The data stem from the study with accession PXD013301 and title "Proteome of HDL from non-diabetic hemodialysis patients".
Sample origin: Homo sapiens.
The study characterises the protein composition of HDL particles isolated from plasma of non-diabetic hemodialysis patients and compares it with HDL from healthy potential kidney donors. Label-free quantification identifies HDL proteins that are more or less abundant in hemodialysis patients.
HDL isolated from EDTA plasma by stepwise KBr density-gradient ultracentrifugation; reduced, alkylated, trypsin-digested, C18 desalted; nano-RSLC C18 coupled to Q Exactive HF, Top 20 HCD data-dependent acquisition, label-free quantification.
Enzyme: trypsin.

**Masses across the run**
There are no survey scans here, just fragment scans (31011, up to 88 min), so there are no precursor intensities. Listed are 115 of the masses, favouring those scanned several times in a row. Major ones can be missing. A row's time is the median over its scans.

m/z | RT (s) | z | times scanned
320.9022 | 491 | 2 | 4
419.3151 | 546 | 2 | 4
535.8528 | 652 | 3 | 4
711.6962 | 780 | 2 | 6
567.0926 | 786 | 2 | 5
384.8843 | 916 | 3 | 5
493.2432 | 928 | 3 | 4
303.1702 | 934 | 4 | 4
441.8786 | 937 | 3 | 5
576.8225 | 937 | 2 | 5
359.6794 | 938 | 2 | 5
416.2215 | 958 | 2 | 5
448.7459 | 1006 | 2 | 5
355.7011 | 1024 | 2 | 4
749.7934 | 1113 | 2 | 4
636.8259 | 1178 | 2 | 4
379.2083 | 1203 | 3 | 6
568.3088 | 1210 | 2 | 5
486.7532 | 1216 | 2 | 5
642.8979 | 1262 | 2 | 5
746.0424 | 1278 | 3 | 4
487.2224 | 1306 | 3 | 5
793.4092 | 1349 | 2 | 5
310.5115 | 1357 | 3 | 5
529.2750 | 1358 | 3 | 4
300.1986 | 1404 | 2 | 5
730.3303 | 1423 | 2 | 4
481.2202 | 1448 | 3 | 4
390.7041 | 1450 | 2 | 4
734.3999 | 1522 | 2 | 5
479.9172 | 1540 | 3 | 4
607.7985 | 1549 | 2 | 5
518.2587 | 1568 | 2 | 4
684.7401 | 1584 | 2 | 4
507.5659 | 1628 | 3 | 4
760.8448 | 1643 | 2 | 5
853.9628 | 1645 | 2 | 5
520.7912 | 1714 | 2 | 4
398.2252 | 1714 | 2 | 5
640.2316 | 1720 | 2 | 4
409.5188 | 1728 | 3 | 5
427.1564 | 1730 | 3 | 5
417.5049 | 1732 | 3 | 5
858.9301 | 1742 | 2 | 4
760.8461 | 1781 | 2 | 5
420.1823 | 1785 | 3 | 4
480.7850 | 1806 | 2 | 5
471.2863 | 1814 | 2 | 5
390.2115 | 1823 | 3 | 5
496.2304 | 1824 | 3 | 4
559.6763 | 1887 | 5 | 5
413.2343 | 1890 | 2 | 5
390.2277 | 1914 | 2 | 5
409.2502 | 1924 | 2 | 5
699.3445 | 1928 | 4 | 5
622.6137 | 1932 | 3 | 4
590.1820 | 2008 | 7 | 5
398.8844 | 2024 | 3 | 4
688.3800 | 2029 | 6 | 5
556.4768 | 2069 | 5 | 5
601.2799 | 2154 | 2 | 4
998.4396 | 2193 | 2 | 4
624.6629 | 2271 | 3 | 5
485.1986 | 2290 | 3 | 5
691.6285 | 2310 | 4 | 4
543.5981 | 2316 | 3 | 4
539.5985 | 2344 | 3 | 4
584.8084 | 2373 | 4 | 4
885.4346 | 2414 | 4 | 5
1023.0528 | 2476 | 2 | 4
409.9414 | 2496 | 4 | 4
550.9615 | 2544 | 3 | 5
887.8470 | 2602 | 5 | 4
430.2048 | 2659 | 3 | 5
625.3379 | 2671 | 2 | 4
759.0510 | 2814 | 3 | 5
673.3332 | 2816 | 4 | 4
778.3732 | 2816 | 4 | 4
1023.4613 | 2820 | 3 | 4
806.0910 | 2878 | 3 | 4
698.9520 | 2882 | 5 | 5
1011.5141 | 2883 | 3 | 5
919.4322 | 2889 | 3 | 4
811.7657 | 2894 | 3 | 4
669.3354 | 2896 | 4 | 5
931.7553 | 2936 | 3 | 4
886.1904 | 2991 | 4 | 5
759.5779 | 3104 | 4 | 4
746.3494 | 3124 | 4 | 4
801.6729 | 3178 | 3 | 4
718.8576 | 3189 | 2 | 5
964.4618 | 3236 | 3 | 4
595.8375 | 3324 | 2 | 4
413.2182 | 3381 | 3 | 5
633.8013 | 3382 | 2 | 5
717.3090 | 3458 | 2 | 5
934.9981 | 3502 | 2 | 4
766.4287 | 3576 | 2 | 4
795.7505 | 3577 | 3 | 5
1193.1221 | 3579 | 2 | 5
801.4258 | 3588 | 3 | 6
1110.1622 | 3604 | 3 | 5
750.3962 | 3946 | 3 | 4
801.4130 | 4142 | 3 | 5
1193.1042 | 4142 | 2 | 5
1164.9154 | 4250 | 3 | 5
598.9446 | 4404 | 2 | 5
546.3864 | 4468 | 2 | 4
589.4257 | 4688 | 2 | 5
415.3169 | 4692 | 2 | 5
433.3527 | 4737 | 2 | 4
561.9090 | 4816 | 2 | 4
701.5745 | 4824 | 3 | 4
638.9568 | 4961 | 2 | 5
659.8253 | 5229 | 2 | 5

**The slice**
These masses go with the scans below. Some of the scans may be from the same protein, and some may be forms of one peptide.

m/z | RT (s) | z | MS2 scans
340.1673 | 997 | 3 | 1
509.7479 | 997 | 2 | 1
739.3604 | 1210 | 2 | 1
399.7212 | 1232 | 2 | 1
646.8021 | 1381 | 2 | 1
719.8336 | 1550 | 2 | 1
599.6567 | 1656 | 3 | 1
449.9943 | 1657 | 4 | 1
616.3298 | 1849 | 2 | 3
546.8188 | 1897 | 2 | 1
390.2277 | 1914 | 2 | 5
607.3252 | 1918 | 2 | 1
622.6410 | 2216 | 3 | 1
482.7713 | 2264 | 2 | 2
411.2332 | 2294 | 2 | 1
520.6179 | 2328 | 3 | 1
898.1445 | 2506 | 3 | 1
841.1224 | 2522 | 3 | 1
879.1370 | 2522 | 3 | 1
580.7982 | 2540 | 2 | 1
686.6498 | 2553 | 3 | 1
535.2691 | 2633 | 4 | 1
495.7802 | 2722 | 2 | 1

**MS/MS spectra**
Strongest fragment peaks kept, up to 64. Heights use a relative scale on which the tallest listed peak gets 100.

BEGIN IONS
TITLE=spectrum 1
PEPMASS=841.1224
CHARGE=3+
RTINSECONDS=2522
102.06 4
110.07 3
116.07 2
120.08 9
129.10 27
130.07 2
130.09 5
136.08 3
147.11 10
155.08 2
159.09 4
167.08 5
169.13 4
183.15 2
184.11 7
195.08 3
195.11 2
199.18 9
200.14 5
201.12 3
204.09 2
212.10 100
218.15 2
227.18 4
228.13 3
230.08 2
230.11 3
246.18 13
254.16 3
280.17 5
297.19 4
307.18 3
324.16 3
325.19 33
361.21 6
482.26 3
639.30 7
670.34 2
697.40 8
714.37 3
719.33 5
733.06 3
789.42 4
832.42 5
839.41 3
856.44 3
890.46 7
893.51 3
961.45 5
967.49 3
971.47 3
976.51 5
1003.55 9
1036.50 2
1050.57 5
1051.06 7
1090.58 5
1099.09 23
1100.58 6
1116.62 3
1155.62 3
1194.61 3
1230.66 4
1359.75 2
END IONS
Call: PNLPPETVDSLKNILTSNNIDVK, 0.99
Annotated peaks: 147.11 y1, 246.18 y2, 361.21 y3, 789.42 y7, 890.46 y8, 1003.55 y9, 1116.62 y10, 1230.66 y11, 1050.57 y19^2, 1099.09 y20^2, 733.06 y20^3, 1155.62 y21^2, 212.10 b2, 325.19 b3, 129.10 y1-H2O, 130.09 y1-NH3, 1090.58 y20-NH3^2, 195.08 b2-NH3, 307.18 b3-H2O, 184.11 a2, 297.19 a3, 195.11 internal PP, 199.18 internal IL-CO, 200.14 internal NL-CO, 201.12 internal TV, 227.18 internal IL, 228.13 internal NL, 324.16 internal PPE, 639.30 internal PPETVD, 102.06 imm(E), 1051.06 y19^2+i

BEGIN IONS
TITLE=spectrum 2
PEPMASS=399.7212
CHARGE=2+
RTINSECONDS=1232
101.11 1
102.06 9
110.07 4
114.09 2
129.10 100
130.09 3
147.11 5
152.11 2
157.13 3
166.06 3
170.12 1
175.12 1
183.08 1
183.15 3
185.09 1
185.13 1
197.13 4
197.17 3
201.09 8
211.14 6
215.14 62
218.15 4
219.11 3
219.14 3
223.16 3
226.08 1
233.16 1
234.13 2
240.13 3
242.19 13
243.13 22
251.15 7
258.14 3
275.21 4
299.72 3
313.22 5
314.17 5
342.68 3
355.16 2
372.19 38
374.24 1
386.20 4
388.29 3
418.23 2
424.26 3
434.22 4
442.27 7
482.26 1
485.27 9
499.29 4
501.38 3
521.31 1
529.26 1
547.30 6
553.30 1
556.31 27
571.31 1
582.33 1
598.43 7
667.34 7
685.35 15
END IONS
Call: IEALNE[-18.0106]K, 0.90
Annotated peaks: 147.11 y1, 258.14 y2, 372.19 y3, 485.27 y4, 556.31 y5, 685.35 y6, 243.13 b2, 314.17 b3, 129.10 y1-H2O, 130.09 y1-NH3, 240.13 y2-H2O, 355.16 y3-NH3, 667.34 y6-H2O, 215.14 a2, 157.13 internal AL-CO, 183.08 internal EA-H2O, 185.13 internal AL, 201.09 internal EA, 226.08 internal NE[-18.0106], 101.11 imm(K), 102.06 imm(E)

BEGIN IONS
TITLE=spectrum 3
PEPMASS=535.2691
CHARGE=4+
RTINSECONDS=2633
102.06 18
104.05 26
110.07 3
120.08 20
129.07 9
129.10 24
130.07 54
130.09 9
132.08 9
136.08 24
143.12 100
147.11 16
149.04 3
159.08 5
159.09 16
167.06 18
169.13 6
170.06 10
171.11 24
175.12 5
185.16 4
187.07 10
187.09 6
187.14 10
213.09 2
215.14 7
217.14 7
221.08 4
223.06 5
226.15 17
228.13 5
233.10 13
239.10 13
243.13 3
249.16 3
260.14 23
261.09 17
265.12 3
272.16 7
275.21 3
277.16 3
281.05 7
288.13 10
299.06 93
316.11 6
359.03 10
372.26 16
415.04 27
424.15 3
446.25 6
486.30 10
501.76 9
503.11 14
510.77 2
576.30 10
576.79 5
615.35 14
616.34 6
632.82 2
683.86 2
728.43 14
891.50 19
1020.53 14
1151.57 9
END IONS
Call: GITWGEETLMEYLENPKK, 0.99
Annotated peaks: 147.11 y1, 275.21 y2, 372.26 y3, 486.30 y4, 615.35 y5, 728.43 y6, 891.50 y7, 446.25 y7^2, 1020.53 y8, 510.77 y8^2, 1151.57 y9, 576.30 y9^2, 632.82 y10^2, 171.11 b2, 272.16 b3, 129.10 y1-H2O, 130.09 y1-NH3, 501.76 y8-H2O^2, 143.12 a2, 159.08 internal GE-CO, 187.07 internal GE, 187.14 internal IT-CO, 215.14 internal IT, 226.15 internal PK, 233.10 internal ME-CO, 243.13 internal LE, 249.16 internal YL-CO, 260.14 internal TW-CO, 261.09 internal ME, 277.16 internal YL, 288.13 internal TW, 316.11 internal GEE, 424.15 internal MEY, 102.06 imm(E), 104.05 imm(M), 136.08 imm(Y), 159.09 imm(W)

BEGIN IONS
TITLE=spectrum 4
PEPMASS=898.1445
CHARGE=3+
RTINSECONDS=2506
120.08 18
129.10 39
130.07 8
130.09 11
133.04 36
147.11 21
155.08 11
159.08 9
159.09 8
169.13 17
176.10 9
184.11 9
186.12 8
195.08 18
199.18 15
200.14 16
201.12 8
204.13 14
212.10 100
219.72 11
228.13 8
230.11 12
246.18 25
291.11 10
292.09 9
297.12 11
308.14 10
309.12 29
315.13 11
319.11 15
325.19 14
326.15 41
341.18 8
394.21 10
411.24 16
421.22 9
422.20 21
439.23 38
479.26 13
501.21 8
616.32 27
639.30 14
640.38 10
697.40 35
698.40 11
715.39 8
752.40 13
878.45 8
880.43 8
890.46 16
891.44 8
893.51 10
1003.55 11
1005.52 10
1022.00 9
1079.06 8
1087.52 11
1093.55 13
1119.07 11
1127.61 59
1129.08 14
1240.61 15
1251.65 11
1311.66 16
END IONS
Call: NPNLPPETVDSLK[+57.0215]NILTSNNIDVK, 0.20; alternatively NPNLPPE[+57.0215]TVDSLKNILTSNNIDVK, 0.10; alternatively NPNLPPETVD[+57.0215]SLKNILTSNNIDVK, 0.10; alternatively something unlisted, 0.60
These differ only in where the modification sits.
Annotated peaks (first sequence): 147.11 y1, 246.18 y2, 890.46 y8, 1003.55 y9, 1079.06 y19^2, 1127.61 y20^2, 212.10 b2, 326.15 b3, 439.23 b4, 129.10 y1-H2O, 130.09 y1-NH3, 195.08 b2-NH3, 308.14 b3-H2O, 309.12 b3-NH3, 421.22 b4-H2O, 422.20 b4-NH3, 184.11 a2, 411.24 a4, 200.14 internal NL-CO, 201.12 internal TV, 228.13 internal NL, 325.19 internal PNL, 639.30 internal PPETVD

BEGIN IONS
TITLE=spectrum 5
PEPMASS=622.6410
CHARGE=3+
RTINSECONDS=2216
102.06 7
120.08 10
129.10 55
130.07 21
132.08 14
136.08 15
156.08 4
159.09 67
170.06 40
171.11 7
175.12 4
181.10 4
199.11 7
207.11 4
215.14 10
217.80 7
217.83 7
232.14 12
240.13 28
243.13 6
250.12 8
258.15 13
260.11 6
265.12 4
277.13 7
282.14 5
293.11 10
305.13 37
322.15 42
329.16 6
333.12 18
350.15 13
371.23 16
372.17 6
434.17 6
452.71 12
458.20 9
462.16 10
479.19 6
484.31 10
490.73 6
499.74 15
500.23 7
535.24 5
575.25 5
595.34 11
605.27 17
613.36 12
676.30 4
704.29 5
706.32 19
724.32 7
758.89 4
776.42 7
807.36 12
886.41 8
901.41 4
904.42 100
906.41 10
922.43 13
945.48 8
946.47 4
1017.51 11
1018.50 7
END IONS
Call: unassigned

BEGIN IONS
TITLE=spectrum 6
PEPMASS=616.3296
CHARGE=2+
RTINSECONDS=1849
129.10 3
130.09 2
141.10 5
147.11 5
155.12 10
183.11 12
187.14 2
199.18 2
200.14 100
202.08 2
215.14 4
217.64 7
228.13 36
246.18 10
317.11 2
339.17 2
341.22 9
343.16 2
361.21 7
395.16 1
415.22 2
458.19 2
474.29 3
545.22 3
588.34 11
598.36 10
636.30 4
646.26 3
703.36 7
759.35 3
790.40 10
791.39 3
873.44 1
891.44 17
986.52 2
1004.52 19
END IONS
Against scan 1, the neutral mass is about 1289.70 Da lighter. Shared peaks include scan 1's y1, y2 and y3.
Call: NILTSN[+0.9840]NIDVK, 0.95
Annotated peaks: 147.11 y1, 246.18 y2, 361.21 y3, 474.29 y4, 588.34 y5, 703.36 y6, 790.40 y7, 891.44 y8, 1004.52 y9, 228.13 b2, 341.22 b3, 129.10 y1-H2O, 130.09 y1-NH3, 873.44 y8-H2O, 986.52 y9-H2O, 200.14 a2, 187.14 internal LT-CO, 215.14 internal LT, 317.11 internal SN[+0.9840]N, 343.16 internal N[+0.9840]NI, 458.19 internal N[+0.9840]NID

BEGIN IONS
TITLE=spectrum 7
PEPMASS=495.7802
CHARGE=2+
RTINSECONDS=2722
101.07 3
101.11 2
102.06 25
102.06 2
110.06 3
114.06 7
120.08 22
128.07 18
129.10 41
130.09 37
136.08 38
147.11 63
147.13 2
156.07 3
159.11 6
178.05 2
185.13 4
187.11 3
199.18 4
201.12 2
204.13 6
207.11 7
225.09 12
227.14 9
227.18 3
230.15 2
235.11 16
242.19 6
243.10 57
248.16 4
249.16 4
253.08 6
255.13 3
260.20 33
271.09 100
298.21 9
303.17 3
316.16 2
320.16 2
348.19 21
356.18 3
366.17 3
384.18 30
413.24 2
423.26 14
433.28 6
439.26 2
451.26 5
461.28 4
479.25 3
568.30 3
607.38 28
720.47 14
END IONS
Call: [+26.0157]-EDLIAYLK, 0.90
Annotated peaks: 147.11 y1, 260.20 y2, 423.26 y3, 607.38 y5, 720.47 y6, 156.07 b1, 271.09 b2, 384.18 b3, 568.30 b5, 129.10 y1-H2O, 130.09 y1-NH3, 242.19 y2-H2O, 253.08 b2-H2O, 366.17 b3-H2O, 479.25 b4-H2O, 128.07 a1, 243.10 a2, 356.18 a3, 185.13 internal IA, 199.18 internal LI-CO, 207.11 internal AY-CO, 227.18 internal LI, 235.11 internal AY, 298.21 internal LIA, 348.19 internal IAY, 461.28 internal LIAY, 101.11 imm(K), 102.06 imm(E), 136.08 imm(Y)

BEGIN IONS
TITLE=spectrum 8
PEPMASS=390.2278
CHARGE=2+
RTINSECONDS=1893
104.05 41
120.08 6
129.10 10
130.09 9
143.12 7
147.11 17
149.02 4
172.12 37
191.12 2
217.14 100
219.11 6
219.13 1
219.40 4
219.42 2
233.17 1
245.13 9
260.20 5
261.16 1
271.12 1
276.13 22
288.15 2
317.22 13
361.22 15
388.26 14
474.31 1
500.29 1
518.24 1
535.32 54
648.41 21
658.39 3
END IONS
Call: MIFAGIK, 0.99
Annotated peaks: 147.11 y1, 260.20 y2, 317.22 y3, 388.26 y4, 535.32 y5, 648.41 y6, 245.13 b2, 129.10 y1-H2O, 130.09 y1-NH3, 217.14 a2, 191.12 internal FA-CO, 219.11 internal FA, 233.17 internal IF-CO, 261.16 internal IF, 276.13 internal FAG, 104.05 imm(M), 120.08 imm(F)

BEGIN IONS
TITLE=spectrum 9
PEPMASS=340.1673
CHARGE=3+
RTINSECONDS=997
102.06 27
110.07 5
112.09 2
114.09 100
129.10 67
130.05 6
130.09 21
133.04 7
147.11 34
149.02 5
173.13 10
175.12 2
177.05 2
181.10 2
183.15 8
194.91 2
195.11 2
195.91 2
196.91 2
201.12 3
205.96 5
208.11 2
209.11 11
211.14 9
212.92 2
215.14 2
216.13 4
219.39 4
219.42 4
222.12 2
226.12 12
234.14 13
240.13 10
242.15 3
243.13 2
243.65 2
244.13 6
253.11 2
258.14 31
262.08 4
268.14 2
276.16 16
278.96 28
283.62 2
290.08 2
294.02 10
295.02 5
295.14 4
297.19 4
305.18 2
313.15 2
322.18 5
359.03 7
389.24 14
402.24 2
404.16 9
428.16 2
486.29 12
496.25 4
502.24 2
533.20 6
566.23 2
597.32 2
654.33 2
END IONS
Call: DKC[+57.0215]EPLEK, 0.99
Annotated peaks: 147.11 y1, 276.16 y2, 389.24 y3, 486.29 y4, 243.65 y4^2, 244.13 b2, 404.16 b3, 533.20 b4, 129.10 y1-H2O, 130.09 y1-NH3, 258.14 y2-H2O, 597.32 y5-H2O, 226.12 b2-H2O, 216.13 a2, 102.06 imm(E), 133.04 imm(C(cam))

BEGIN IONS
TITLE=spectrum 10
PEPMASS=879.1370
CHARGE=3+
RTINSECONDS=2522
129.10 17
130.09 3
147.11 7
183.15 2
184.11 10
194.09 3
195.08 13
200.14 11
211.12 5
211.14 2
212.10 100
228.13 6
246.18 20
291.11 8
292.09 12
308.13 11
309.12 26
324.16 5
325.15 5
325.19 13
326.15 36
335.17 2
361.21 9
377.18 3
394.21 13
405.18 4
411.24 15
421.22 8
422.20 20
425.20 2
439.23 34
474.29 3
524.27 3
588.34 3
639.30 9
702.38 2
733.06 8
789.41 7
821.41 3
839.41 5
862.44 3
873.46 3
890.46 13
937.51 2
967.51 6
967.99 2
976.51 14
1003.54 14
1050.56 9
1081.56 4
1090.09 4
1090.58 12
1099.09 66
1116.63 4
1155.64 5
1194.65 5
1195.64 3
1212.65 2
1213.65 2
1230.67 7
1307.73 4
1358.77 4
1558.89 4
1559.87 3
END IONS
Relative to scan 1, the neutral mass is about 114.04 Da heavier. The peaks in common include that scan's y7, y8, y9, y10, y11, y19^2, y20^2 and y21^2. Shifted by that mass: scan 1's b2 to 326.15 (b3 here), b3 to 439.23 (b4 here).
Call: NPNLPPETVDSLKNILTSNNIDVK, 0.99
Annotated peaks: 147.11 y1, 246.18 y2, 361.21 y3, 474.29 y4, 588.34 y5, 702.38 y6, 789.41 y7, 890.46 y8, 1003.54 y9, 1116.63 y10, 1230.67 y11, 1358.77 y12, 1558.89 y14, 937.51 y17^2, 1050.56 y19^2, 1099.09 y20^2, 1155.64 y21^2, 1212.65 y22^2, 212.10 b2, 326.15 b3, 439.23 b4, 873.46 b16^2, 967.51 b18^2, 1081.56 b20^2, 129.10 y1-H2O, 130.09 y1-NH3, 1213.65 y11-NH3, 1090.09 y20-H2O^2, 1090.58 y20-NH3^2, 194.09 b2-H2O, 195.08 b2-NH3, 308.13 b3-H2O, 309.12 b3-NH3, 421.22 b4-H2O, 422.20 b4-NH3, 184.11 a2, 411.24 a4, 183.15 internal LP-CO, 200.14 internal NL-CO, 211.14 internal LP, 228.13 internal NL, 324.16 internal PPE, 325.19 internal PNL, 425.20 internal PPET, 524.27 internal PPETV, 639.30 internal PPETVD

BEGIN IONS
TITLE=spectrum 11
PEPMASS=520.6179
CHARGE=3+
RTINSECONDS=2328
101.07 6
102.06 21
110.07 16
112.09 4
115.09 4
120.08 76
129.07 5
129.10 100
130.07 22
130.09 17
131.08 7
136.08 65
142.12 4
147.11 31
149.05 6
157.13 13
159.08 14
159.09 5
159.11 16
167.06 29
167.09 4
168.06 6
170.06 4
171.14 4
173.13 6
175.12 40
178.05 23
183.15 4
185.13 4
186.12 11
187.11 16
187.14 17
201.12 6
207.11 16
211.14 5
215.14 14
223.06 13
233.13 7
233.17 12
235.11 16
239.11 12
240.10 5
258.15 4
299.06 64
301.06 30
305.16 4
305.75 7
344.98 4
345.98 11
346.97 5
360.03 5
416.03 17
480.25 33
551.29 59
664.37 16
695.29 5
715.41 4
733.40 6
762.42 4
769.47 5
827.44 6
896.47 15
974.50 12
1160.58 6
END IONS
Call: ITGKWFYIASAFR, 0.99
Annotated peaks: 175.12 y1, 480.25 y4, 551.29 y5, 664.37 y6, 827.44 y7, 974.50 y8, 1160.58 y9, 215.14 b2, 733.40 b6, 896.47 b7, 305.16 y2-NH3, 187.14 a2, 112.09 imm(R-NH3), 120.08 imm(F), 136.08 imm(Y), 159.09 imm(W)

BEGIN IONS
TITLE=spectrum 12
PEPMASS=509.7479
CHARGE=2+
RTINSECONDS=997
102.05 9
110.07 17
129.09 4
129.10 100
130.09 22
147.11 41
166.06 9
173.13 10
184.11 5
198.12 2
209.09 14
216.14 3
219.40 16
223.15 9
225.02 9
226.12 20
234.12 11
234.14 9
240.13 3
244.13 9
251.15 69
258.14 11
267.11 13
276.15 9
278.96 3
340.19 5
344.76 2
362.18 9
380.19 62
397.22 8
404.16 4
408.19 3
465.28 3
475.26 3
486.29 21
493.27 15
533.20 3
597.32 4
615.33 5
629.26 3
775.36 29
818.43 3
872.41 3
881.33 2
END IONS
Same neutral mass as scan 9, at another charge and at about the same time. Recurring here: that scan's b2, b3, b4, y1, y2 and y4.
Call: DKC[+57.0215]EPLEK, 0.99
Annotated peaks: 147.11 y1, 276.15 y2, 486.29 y4, 615.33 y5, 775.36 y6, 244.13 b2, 404.16 b3, 533.20 b4, 267.11 b4^2, 129.10 y1-H2O, 130.09 y1-NH3, 258.14 y2-H2O, 597.32 y5-H2O, 226.12 b2-H2O, 216.14 a2, 340.19 internal EPL, 102.05 imm(E)

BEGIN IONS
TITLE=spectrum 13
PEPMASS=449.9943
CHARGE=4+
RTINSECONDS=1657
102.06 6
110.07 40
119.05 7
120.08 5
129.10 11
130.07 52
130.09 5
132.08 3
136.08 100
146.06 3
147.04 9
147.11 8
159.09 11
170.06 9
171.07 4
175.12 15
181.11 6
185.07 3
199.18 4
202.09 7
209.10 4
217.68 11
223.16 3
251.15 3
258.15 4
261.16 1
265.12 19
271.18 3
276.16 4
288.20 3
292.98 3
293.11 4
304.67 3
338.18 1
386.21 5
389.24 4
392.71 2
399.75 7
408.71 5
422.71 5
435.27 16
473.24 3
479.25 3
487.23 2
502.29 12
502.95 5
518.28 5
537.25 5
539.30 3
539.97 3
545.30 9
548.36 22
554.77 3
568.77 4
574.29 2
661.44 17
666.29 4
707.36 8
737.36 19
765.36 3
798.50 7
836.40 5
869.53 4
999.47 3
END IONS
Call: YEGGREHVAHLLFLR, 0.99
Annotated peaks: 175.12 y1, 288.20 y2, 435.27 y3, 548.36 y4, 661.44 y5, 798.50 y6, 399.75 y6^2, 869.53 y7, 502.29 y13^3, 545.30 y14^3, 293.11 b2, 999.47 b9, 568.77 b10^2, 271.18 y2-NH3, 265.12 a2, 181.11 internal AH-CO, 209.10 internal AH, 223.16 internal HL-CO, 251.15 internal HL, 261.16 internal LF, 102.06 imm(E), 110.07 imm(H), 120.08 imm(F), 136.08 imm(Y)

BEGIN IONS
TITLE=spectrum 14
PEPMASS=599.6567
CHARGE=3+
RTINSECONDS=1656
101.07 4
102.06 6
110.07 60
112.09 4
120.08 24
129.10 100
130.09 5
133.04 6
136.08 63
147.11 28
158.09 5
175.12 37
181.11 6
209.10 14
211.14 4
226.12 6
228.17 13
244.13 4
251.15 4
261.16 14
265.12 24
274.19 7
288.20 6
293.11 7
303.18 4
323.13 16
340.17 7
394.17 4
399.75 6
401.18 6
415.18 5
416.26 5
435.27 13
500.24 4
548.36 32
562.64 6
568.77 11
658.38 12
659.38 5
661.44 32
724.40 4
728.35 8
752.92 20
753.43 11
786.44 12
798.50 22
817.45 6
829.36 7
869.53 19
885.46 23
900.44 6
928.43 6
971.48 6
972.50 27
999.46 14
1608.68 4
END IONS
The same neutral mass as scan 13, at another charge and at about the same time. Recurring here: that scan's y1, y2, y3, y4, y5, y6, y6^2 and y7.
Call: YEGGREHVAHLLFLR, 0.99
Annotated peaks: 175.12 y1, 288.20 y2, 435.27 y3, 548.36 y4, 661.44 y5, 798.50 y6, 399.75 y6^2, 869.53 y7, 752.92 y13^2, 817.45 y14^2, 293.11 b2, 829.36 b7, 415.18 b7^2, 928.43 b8, 999.46 b9, 500.24 b9^2, 568.77 b10^2, 158.09 y1-NH3, 265.12 a2, 900.44 a8, 181.11 internal AH-CO, 209.10 internal AH, 251.15 internal HL, 102.06 imm(E), 110.07 imm(H), 112.09 imm(R-NH3), 120.08 imm(F), 136.08 imm(Y)

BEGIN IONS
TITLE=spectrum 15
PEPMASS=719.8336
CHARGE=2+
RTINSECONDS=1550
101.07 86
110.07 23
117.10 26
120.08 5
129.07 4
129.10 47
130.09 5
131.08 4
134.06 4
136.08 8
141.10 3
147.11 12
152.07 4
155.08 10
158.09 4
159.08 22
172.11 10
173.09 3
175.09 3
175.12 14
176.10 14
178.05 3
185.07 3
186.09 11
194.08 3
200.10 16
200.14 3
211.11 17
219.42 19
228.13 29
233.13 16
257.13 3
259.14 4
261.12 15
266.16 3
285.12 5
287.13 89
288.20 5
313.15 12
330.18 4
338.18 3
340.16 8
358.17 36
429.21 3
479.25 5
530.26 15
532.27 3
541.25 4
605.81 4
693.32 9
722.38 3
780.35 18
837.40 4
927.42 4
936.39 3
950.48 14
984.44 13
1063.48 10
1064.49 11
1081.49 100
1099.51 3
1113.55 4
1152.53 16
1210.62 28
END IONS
Call: TGQAPGFSYTD[-18.0106]ANK, 0.75; alternatively TGQAPGFSYT[-18.0106]DANK, 0.10; alternatively something unlisted, 0.15
These differ only in where the modification sits.
Annotated peaks (first sequence): 147.11 y1, 429.21 y4, 530.26 y5, 693.32 y6, 780.35 y7, 927.42 y8, 984.44 y9, 1081.49 y10, 541.25 y10^2, 1152.53 y11, 159.08 b2, 287.13 b3, 358.17 b4, 129.10 y1-H2O, 130.09 y1-NH3, 1063.48 y10-H2O, 340.16 b4-H2O, 131.08 a2, 259.14 a3, 330.18 a4, 155.08 internal PG, 158.09 internal GQ-CO, 172.11 internal QA-CO, 186.09 internal GQ, 200.10 internal QA, 257.13 internal GQA, 101.07 imm(Q), 120.08 imm(F), 136.08 imm(Y), 1064.49 y10-H2O+i

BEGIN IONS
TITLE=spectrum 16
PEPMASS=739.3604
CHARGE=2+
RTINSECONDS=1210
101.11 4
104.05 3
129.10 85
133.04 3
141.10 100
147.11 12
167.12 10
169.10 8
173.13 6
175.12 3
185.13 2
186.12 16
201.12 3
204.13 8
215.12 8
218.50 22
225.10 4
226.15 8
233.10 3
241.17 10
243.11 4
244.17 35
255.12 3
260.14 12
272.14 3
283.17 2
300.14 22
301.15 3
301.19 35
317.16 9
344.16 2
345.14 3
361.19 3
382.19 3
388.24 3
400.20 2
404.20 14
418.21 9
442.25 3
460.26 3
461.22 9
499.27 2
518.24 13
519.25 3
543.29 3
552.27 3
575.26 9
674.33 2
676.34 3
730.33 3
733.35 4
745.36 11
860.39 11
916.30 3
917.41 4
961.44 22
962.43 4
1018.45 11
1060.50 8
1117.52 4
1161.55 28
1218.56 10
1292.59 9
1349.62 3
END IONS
Call: [+57.0215]-KMTVTDQVNC[+57.0215]PK, 0.70; alternatively something unlisted, 0.30
Annotated peaks: 147.11 y1, 244.17 y2, 404.20 y3, 518.24 y4, 745.36 y6, 860.39 y7, 961.44 y8, 1060.50 y9, 1161.55 y10, 1292.59 y11, 186.12 b1, 317.16 b2, 418.21 b3, 733.35 b6, 129.10 y1-H2O, 226.15 y2-H2O, 300.14 b2-NH3, 400.20 b3-H2O, 499.27 b4-H2O, 345.14 internal TDQ, 101.11 imm(K), 104.05 imm(M), 133.04 imm(C(cam))

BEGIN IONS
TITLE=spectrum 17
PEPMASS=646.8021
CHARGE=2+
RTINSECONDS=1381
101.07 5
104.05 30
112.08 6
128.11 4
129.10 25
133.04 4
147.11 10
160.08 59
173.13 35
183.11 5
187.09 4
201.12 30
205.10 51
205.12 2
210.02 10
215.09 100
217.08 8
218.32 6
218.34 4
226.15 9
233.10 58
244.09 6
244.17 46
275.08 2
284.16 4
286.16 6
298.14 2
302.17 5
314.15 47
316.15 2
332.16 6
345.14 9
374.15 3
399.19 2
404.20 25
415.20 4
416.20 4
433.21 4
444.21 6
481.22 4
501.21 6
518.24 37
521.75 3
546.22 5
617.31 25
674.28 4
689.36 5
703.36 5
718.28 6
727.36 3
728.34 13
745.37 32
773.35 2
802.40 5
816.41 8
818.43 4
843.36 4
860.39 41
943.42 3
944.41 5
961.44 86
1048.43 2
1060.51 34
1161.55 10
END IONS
Call: MTVTDQVNC[+57.0215]PK, 0.99
Annotated peaks: 147.11 y1, 244.17 y2, 404.20 y3, 518.24 y4, 617.31 y5, 745.37 y6, 860.39 y7, 961.44 y8, 481.22 y8^2, 1060.51 y9, 1161.55 y10, 233.10 b2, 332.16 b3, 433.21 b4, 129.10 y1-H2O, 226.15 y2-H2O, 501.21 y4-NH3, 728.34 y6-NH3, 843.36 y7-NH3, 943.42 y8-H2O, 944.41 y8-NH3, 521.75 y9-H2O^2, 215.09 b2-H2O, 314.15 b3-H2O, 415.20 b4-H2O, 205.10 a2, 173.13 internal TV-CO, 183.11 internal TV-H2O, 201.12 internal TV, 217.08 internal TD, 244.09 internal DQ, 275.08 internal NC[+57.0215], 284.16 internal TVT-H2O, 298.14 internal VTD-H2O, 302.17 internal TVT, 316.15 internal VTD, 345.14 internal TDQ, 374.15 internal VNC[+57.0215], 444.21 internal VTDQ, 101.07 imm(Q), 104.05 imm(M), 133.04 imm(C(cam))

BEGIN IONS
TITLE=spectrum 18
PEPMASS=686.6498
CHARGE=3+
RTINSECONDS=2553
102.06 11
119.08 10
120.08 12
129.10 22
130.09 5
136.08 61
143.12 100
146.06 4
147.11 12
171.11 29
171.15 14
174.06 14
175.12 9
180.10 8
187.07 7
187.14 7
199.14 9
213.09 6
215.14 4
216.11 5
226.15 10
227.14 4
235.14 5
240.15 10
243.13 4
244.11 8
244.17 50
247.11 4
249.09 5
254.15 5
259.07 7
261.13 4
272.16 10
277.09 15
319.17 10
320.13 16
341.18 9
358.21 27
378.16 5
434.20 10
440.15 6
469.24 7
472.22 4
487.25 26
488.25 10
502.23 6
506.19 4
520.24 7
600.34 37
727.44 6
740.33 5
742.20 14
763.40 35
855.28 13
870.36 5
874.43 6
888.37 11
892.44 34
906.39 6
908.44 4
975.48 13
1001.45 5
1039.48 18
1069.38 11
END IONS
Compared with scan 3, the neutral mass is about 80.12 Da lighter. The peaks in common include scan 3's b2, b3 and y1.
Call: GITW[+31.9898]GEETLM[+15.9949]EYLENPK, 0.85; alternatively something unlisted, 0.15
Annotated peaks: 147.11 y1, 244.17 y2, 358.21 y3, 487.25 y4, 600.34 y5, 763.40 y6, 892.44 y7, 1039.48 y8, 520.24 y8^2, 171.11 b2, 272.16 b3, 906.39 b8, 129.10 y1-H2O, 130.09 y1-NH3, 226.15 y2-H2O, 227.14 y2-NH3, 341.18 y3-NH3, 469.24 y4-H2O, 874.43 y7-H2O, 975.48 y8-CH4SO, 488.25 y8-CH4SO^2, 254.15 b3-H2O, 472.22 b4-H2O, 888.37 b8-H2O, 1001.45 b9-H2O, 143.12 a2, 187.07 internal GE, 187.14 internal IT-CO, 215.14 internal IT, 243.13 internal LE, 249.09 internal M[+15.9949]E-CO, 261.13 internal LM[+15.9949], 277.09 internal M[+15.9949]E, 320.13 internal TW[+31.9898], 440.15 internal M[+15.9949]EY, 506.19 internal TW[+31.9898]GE, 102.06 imm(E), 136.08 imm(Y)

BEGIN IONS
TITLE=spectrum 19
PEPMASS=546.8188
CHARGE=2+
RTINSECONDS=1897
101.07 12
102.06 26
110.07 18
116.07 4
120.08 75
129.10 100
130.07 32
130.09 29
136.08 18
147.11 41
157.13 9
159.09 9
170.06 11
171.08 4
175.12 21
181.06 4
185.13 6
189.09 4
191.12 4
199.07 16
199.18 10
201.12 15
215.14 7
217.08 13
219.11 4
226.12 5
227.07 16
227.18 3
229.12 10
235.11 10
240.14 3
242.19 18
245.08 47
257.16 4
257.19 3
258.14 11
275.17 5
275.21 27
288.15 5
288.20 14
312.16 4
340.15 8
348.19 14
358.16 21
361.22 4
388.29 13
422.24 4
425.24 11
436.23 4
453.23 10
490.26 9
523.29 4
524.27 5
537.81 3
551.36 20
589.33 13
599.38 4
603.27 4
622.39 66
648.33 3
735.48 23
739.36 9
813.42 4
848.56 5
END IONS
Call: EDLIAYLKK, 0.99
Annotated peaks: 147.11 y1, 275.21 y2, 388.29 y3, 551.36 y4, 622.39 y5, 735.48 y6, 848.56 y7, 245.08 b2, 358.16 b3, 129.10 y1-H2O, 130.09 y1-NH3, 227.07 b2-H2O, 340.15 b3-H2O, 453.23 b4-H2O, 524.27 b5-H2O, 102.06 a1, 217.08 a2, 537.81 p-H2O^2, 157.13 internal IA-CO, 185.13 internal IA, 199.18 internal LI-CO, 201.12 internal DL-CO, 227.18 internal LI, 229.12 internal DL, 235.11 internal AY, 242.19 internal LK, 348.19 internal IAY, 136.08 imm(Y)

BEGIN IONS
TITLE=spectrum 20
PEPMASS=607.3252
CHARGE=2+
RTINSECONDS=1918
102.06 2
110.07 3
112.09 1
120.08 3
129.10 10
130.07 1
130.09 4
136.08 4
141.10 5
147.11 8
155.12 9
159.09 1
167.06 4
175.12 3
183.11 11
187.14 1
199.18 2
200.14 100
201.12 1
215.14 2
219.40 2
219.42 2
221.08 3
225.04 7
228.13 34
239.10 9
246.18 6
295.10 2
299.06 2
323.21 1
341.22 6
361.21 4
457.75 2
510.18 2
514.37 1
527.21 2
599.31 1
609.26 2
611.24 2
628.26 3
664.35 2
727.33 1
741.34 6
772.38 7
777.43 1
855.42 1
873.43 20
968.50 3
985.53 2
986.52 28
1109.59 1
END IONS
Call: NILTSN[-17.0265]NIDVK, 0.35; alternatively NILTSNN[-17.0265]IDVK, 0.35; alternatively something unlisted, 0.30
These differ only in where the modification sits.
Annotated peaks (first sequence): 147.11 y1, 246.18 y2, 361.21 y3, 772.38 y7, 873.43 y8, 986.52 y9, 228.13 b2, 341.22 b3, 129.10 y1-H2O, 130.09 y1-NH3, 855.42 y8-H2O, 968.50 y9-H2O, 323.21 b3-H2O, 200.14 a2, 187.14 internal LT-CO, 215.14 internal LT

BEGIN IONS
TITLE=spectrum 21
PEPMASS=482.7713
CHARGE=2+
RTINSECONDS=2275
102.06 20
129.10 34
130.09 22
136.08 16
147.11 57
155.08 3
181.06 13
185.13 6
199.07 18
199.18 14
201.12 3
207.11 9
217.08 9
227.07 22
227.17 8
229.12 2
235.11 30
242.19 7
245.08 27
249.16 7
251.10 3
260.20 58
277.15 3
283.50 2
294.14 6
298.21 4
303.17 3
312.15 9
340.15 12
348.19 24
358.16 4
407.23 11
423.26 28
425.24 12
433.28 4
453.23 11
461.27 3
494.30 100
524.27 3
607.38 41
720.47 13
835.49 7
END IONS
Compared with scan 7, the neutral mass is about 26.02 Da lighter. The peaks in common include scan 7's y1, y2, y3, y5 and y6. Shifted by that mass: that scan's b2 to 245.08, b3 to 358.16.
Call: EDLIAYLK, 0.99
Annotated peaks: 147.11 y1, 260.20 y2, 423.26 y3, 494.30 y4, 607.38 y5, 720.47 y6, 835.49 y7, 245.08 b2, 358.16 b3, 129.10 y1-H2O, 130.09 y1-NH3, 242.19 y2-H2O, 227.07 b2-H2O, 340.15 b3-H2O, 453.23 b4-H2O, 524.27 b5-H2O, 102.06 a1, 217.08 a2, 185.13 internal IA, 199.18 internal LI-CO, 201.12 internal DL-CO, 207.11 internal AY-CO, 227.17 internal LI, 229.12 internal DL, 235.11 internal AY, 249.16 internal YL-CO, 277.15 internal YL, 298.21 internal LIA, 348.19 internal IAY, 461.27 internal LIAY, 136.08 imm(Y)

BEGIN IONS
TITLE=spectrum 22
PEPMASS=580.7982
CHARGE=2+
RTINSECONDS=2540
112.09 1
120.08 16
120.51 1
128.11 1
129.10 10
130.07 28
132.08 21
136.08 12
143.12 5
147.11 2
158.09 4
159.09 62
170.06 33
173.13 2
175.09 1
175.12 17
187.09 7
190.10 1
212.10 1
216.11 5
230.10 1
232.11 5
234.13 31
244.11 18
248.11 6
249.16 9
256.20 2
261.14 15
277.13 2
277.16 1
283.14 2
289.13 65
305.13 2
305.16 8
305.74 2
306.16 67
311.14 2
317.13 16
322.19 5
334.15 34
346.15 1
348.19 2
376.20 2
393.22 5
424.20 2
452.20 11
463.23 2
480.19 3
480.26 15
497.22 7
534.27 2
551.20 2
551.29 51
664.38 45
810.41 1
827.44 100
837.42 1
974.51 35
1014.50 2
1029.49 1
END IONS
Relative to scan 11, the neutral mass is about 399.25 Da lighter. Shared peaks include that scan's y1, y4, y5, y6, y7 and y8. Moved by the same mass: scan 11's b6 to 334.15 (b2 here), b7 to 497.22 (b3 here).
Call: WFYIASAFR, 0.99
Annotated peaks: 175.12 y1, 322.19 y2, 393.22 y3, 480.26 y4, 551.29 y5, 664.38 y6, 827.44 y7, 974.51 y8, 334.15 b2, 497.22 b3, 158.09 y1-NH3, 305.16 y2-NH3, 376.20 y3-NH3, 463.23 y4-NH3, 534.27 y5-NH3, 810.41 y7-NH3, 306.16 a2, 283.14 internal FY-CO, 311.14 internal FY, 348.19 internal YIA, 112.09 imm(R-NH3), 120.08 imm(F), 136.08 imm(Y), 159.09 imm(W)

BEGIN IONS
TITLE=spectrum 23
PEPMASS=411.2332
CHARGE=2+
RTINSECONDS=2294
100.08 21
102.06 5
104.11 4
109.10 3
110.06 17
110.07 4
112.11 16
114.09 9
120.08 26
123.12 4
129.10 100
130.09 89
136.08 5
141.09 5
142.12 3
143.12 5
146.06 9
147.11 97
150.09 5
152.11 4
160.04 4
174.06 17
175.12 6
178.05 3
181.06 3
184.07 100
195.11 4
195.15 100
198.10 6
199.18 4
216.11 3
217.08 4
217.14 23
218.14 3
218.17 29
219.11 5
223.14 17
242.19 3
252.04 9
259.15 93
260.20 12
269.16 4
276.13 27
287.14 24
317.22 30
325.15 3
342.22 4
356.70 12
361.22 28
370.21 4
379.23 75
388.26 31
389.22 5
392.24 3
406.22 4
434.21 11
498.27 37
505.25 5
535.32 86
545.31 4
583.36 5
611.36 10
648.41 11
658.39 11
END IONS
Compared with scan 8, the neutral mass is about 42.01 Da heavier. Recurring here: that scan's y1, y2, y3, y4, y5 and y6. Moved by the same mass: that scan's b2 to 287.14.
Call: [+26.0157]-M[+15.9949]IFAGIK, 0.90
Annotated peaks: 147.11 y1, 260.20 y2, 317.22 y3, 388.26 y4, 535.32 y5, 648.41 y6, 174.06 b1, 287.14 b2, 434.21 b3, 505.25 b4, 129.10 y1-H2O, 130.09 y1-NH3, 242.19 y2-H2O, 223.14 b2-CH4SO, 370.21 b3-CH4SO, 498.27 b5-CH4SO, 611.36 b6-CH4SO, 146.06 a1, 259.15 a2, 406.22 a3, 379.23 p-CH4SO^2, 219.11 internal FA, 276.13 internal FAG, 389.22 internal IFAG, 120.08 imm(F)

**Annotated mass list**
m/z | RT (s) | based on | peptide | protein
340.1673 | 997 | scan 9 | DKC[+57.0215]EPLEK | ORM2 (or a close relative)
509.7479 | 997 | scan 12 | DKC[+57.0215]EPLEK | ORM2 (or a close relative)
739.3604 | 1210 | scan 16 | [+57.0215]-KMTVTDQVNC[+57.0215]PK (uncertain) | APOD, if the peptide is right
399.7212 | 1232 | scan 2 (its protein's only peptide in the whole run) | IEALNE[-18.0106]K | SPTA1 (rests on one peptide)
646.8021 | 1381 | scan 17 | MTVTDQVNC[+57.0215]PK | APOD
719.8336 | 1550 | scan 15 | TGQAPGFSYTD[-18.0106]ANK (site uncertain) | CYCS of Bos taurus, a contaminant
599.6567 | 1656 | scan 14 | YEGGREHVAHLLFLR | ORM2
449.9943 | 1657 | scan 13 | YEGGREHVAHLLFLR | ORM2
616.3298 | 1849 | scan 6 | NILTSN[+0.9840]NIDVK | APOD
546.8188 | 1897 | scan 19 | EDLIAYLKK | CYCS of Bos taurus, a contaminant
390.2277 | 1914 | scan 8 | MIFAGIK | CYCS of Bos taurus, a contaminant
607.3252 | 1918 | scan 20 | NILTSN[-17.0265]NIDVK (only a guess) | APOD, if the peptide is right
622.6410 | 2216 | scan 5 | unassigned | -
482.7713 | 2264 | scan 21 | EDLIAYLK | CYCS of Bos taurus, a contaminant
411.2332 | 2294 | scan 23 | [+26.0157]-M[+15.9949]IFAGIK | CYCS of Bos taurus, a contaminant
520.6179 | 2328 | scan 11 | ITGKWFYIASAFR | ORM2 (or a close relative)
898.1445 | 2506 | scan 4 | NPNLPPETVDSLK[+57.0215]NILTSNNIDVK (only a guess) | APOD, if the peptide is right
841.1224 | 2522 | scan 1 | PNLPPETVDSLKNILTSNNIDVK | APOD
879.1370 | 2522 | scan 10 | NPNLPPETVDSLKNILTSNNIDVK | APOD
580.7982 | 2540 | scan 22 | WFYIASAFR | ORM2 (or a close relative)
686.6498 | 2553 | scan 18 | GITW[+31.9898]GEETLM[+15.9949]EYLENPK | CYCS of Bos taurus, a contaminant
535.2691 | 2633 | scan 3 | GITWGEETLMEYLENPKK | CYCS of Bos taurus, a contaminant
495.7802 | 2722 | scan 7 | [+26.0157]-EDLIAYLK | CYCS of Bos taurus, a contaminant

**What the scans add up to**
- Scans 1, 6, 10 and 17: 4 peptides of Apolipoprotein D (APOD, P05090). These scans cover residues 152-175 and 177-187 of its 189 residues. Scans 4, 16 and 20 may belong here too.
- Scans 3, 7, 8, 15, 18, 19, 21 and 23: 6 peptides of Cytochrome c (CYCS, P62894, Bos taurus), a common contaminant. These scans cover residues 41-54, 57-74, 81-87 and 93-101 of its 105 residues.
- Scans 9, 11, 12, 13, 14 and 22: 4 peptides of Alpha-1-acid glycoprotein 2 (ORM2, P19652). These scans cover residues 39-51, 109-123 and 181-188 of its 201 residues. 3 of the peptides could also come from a close relative.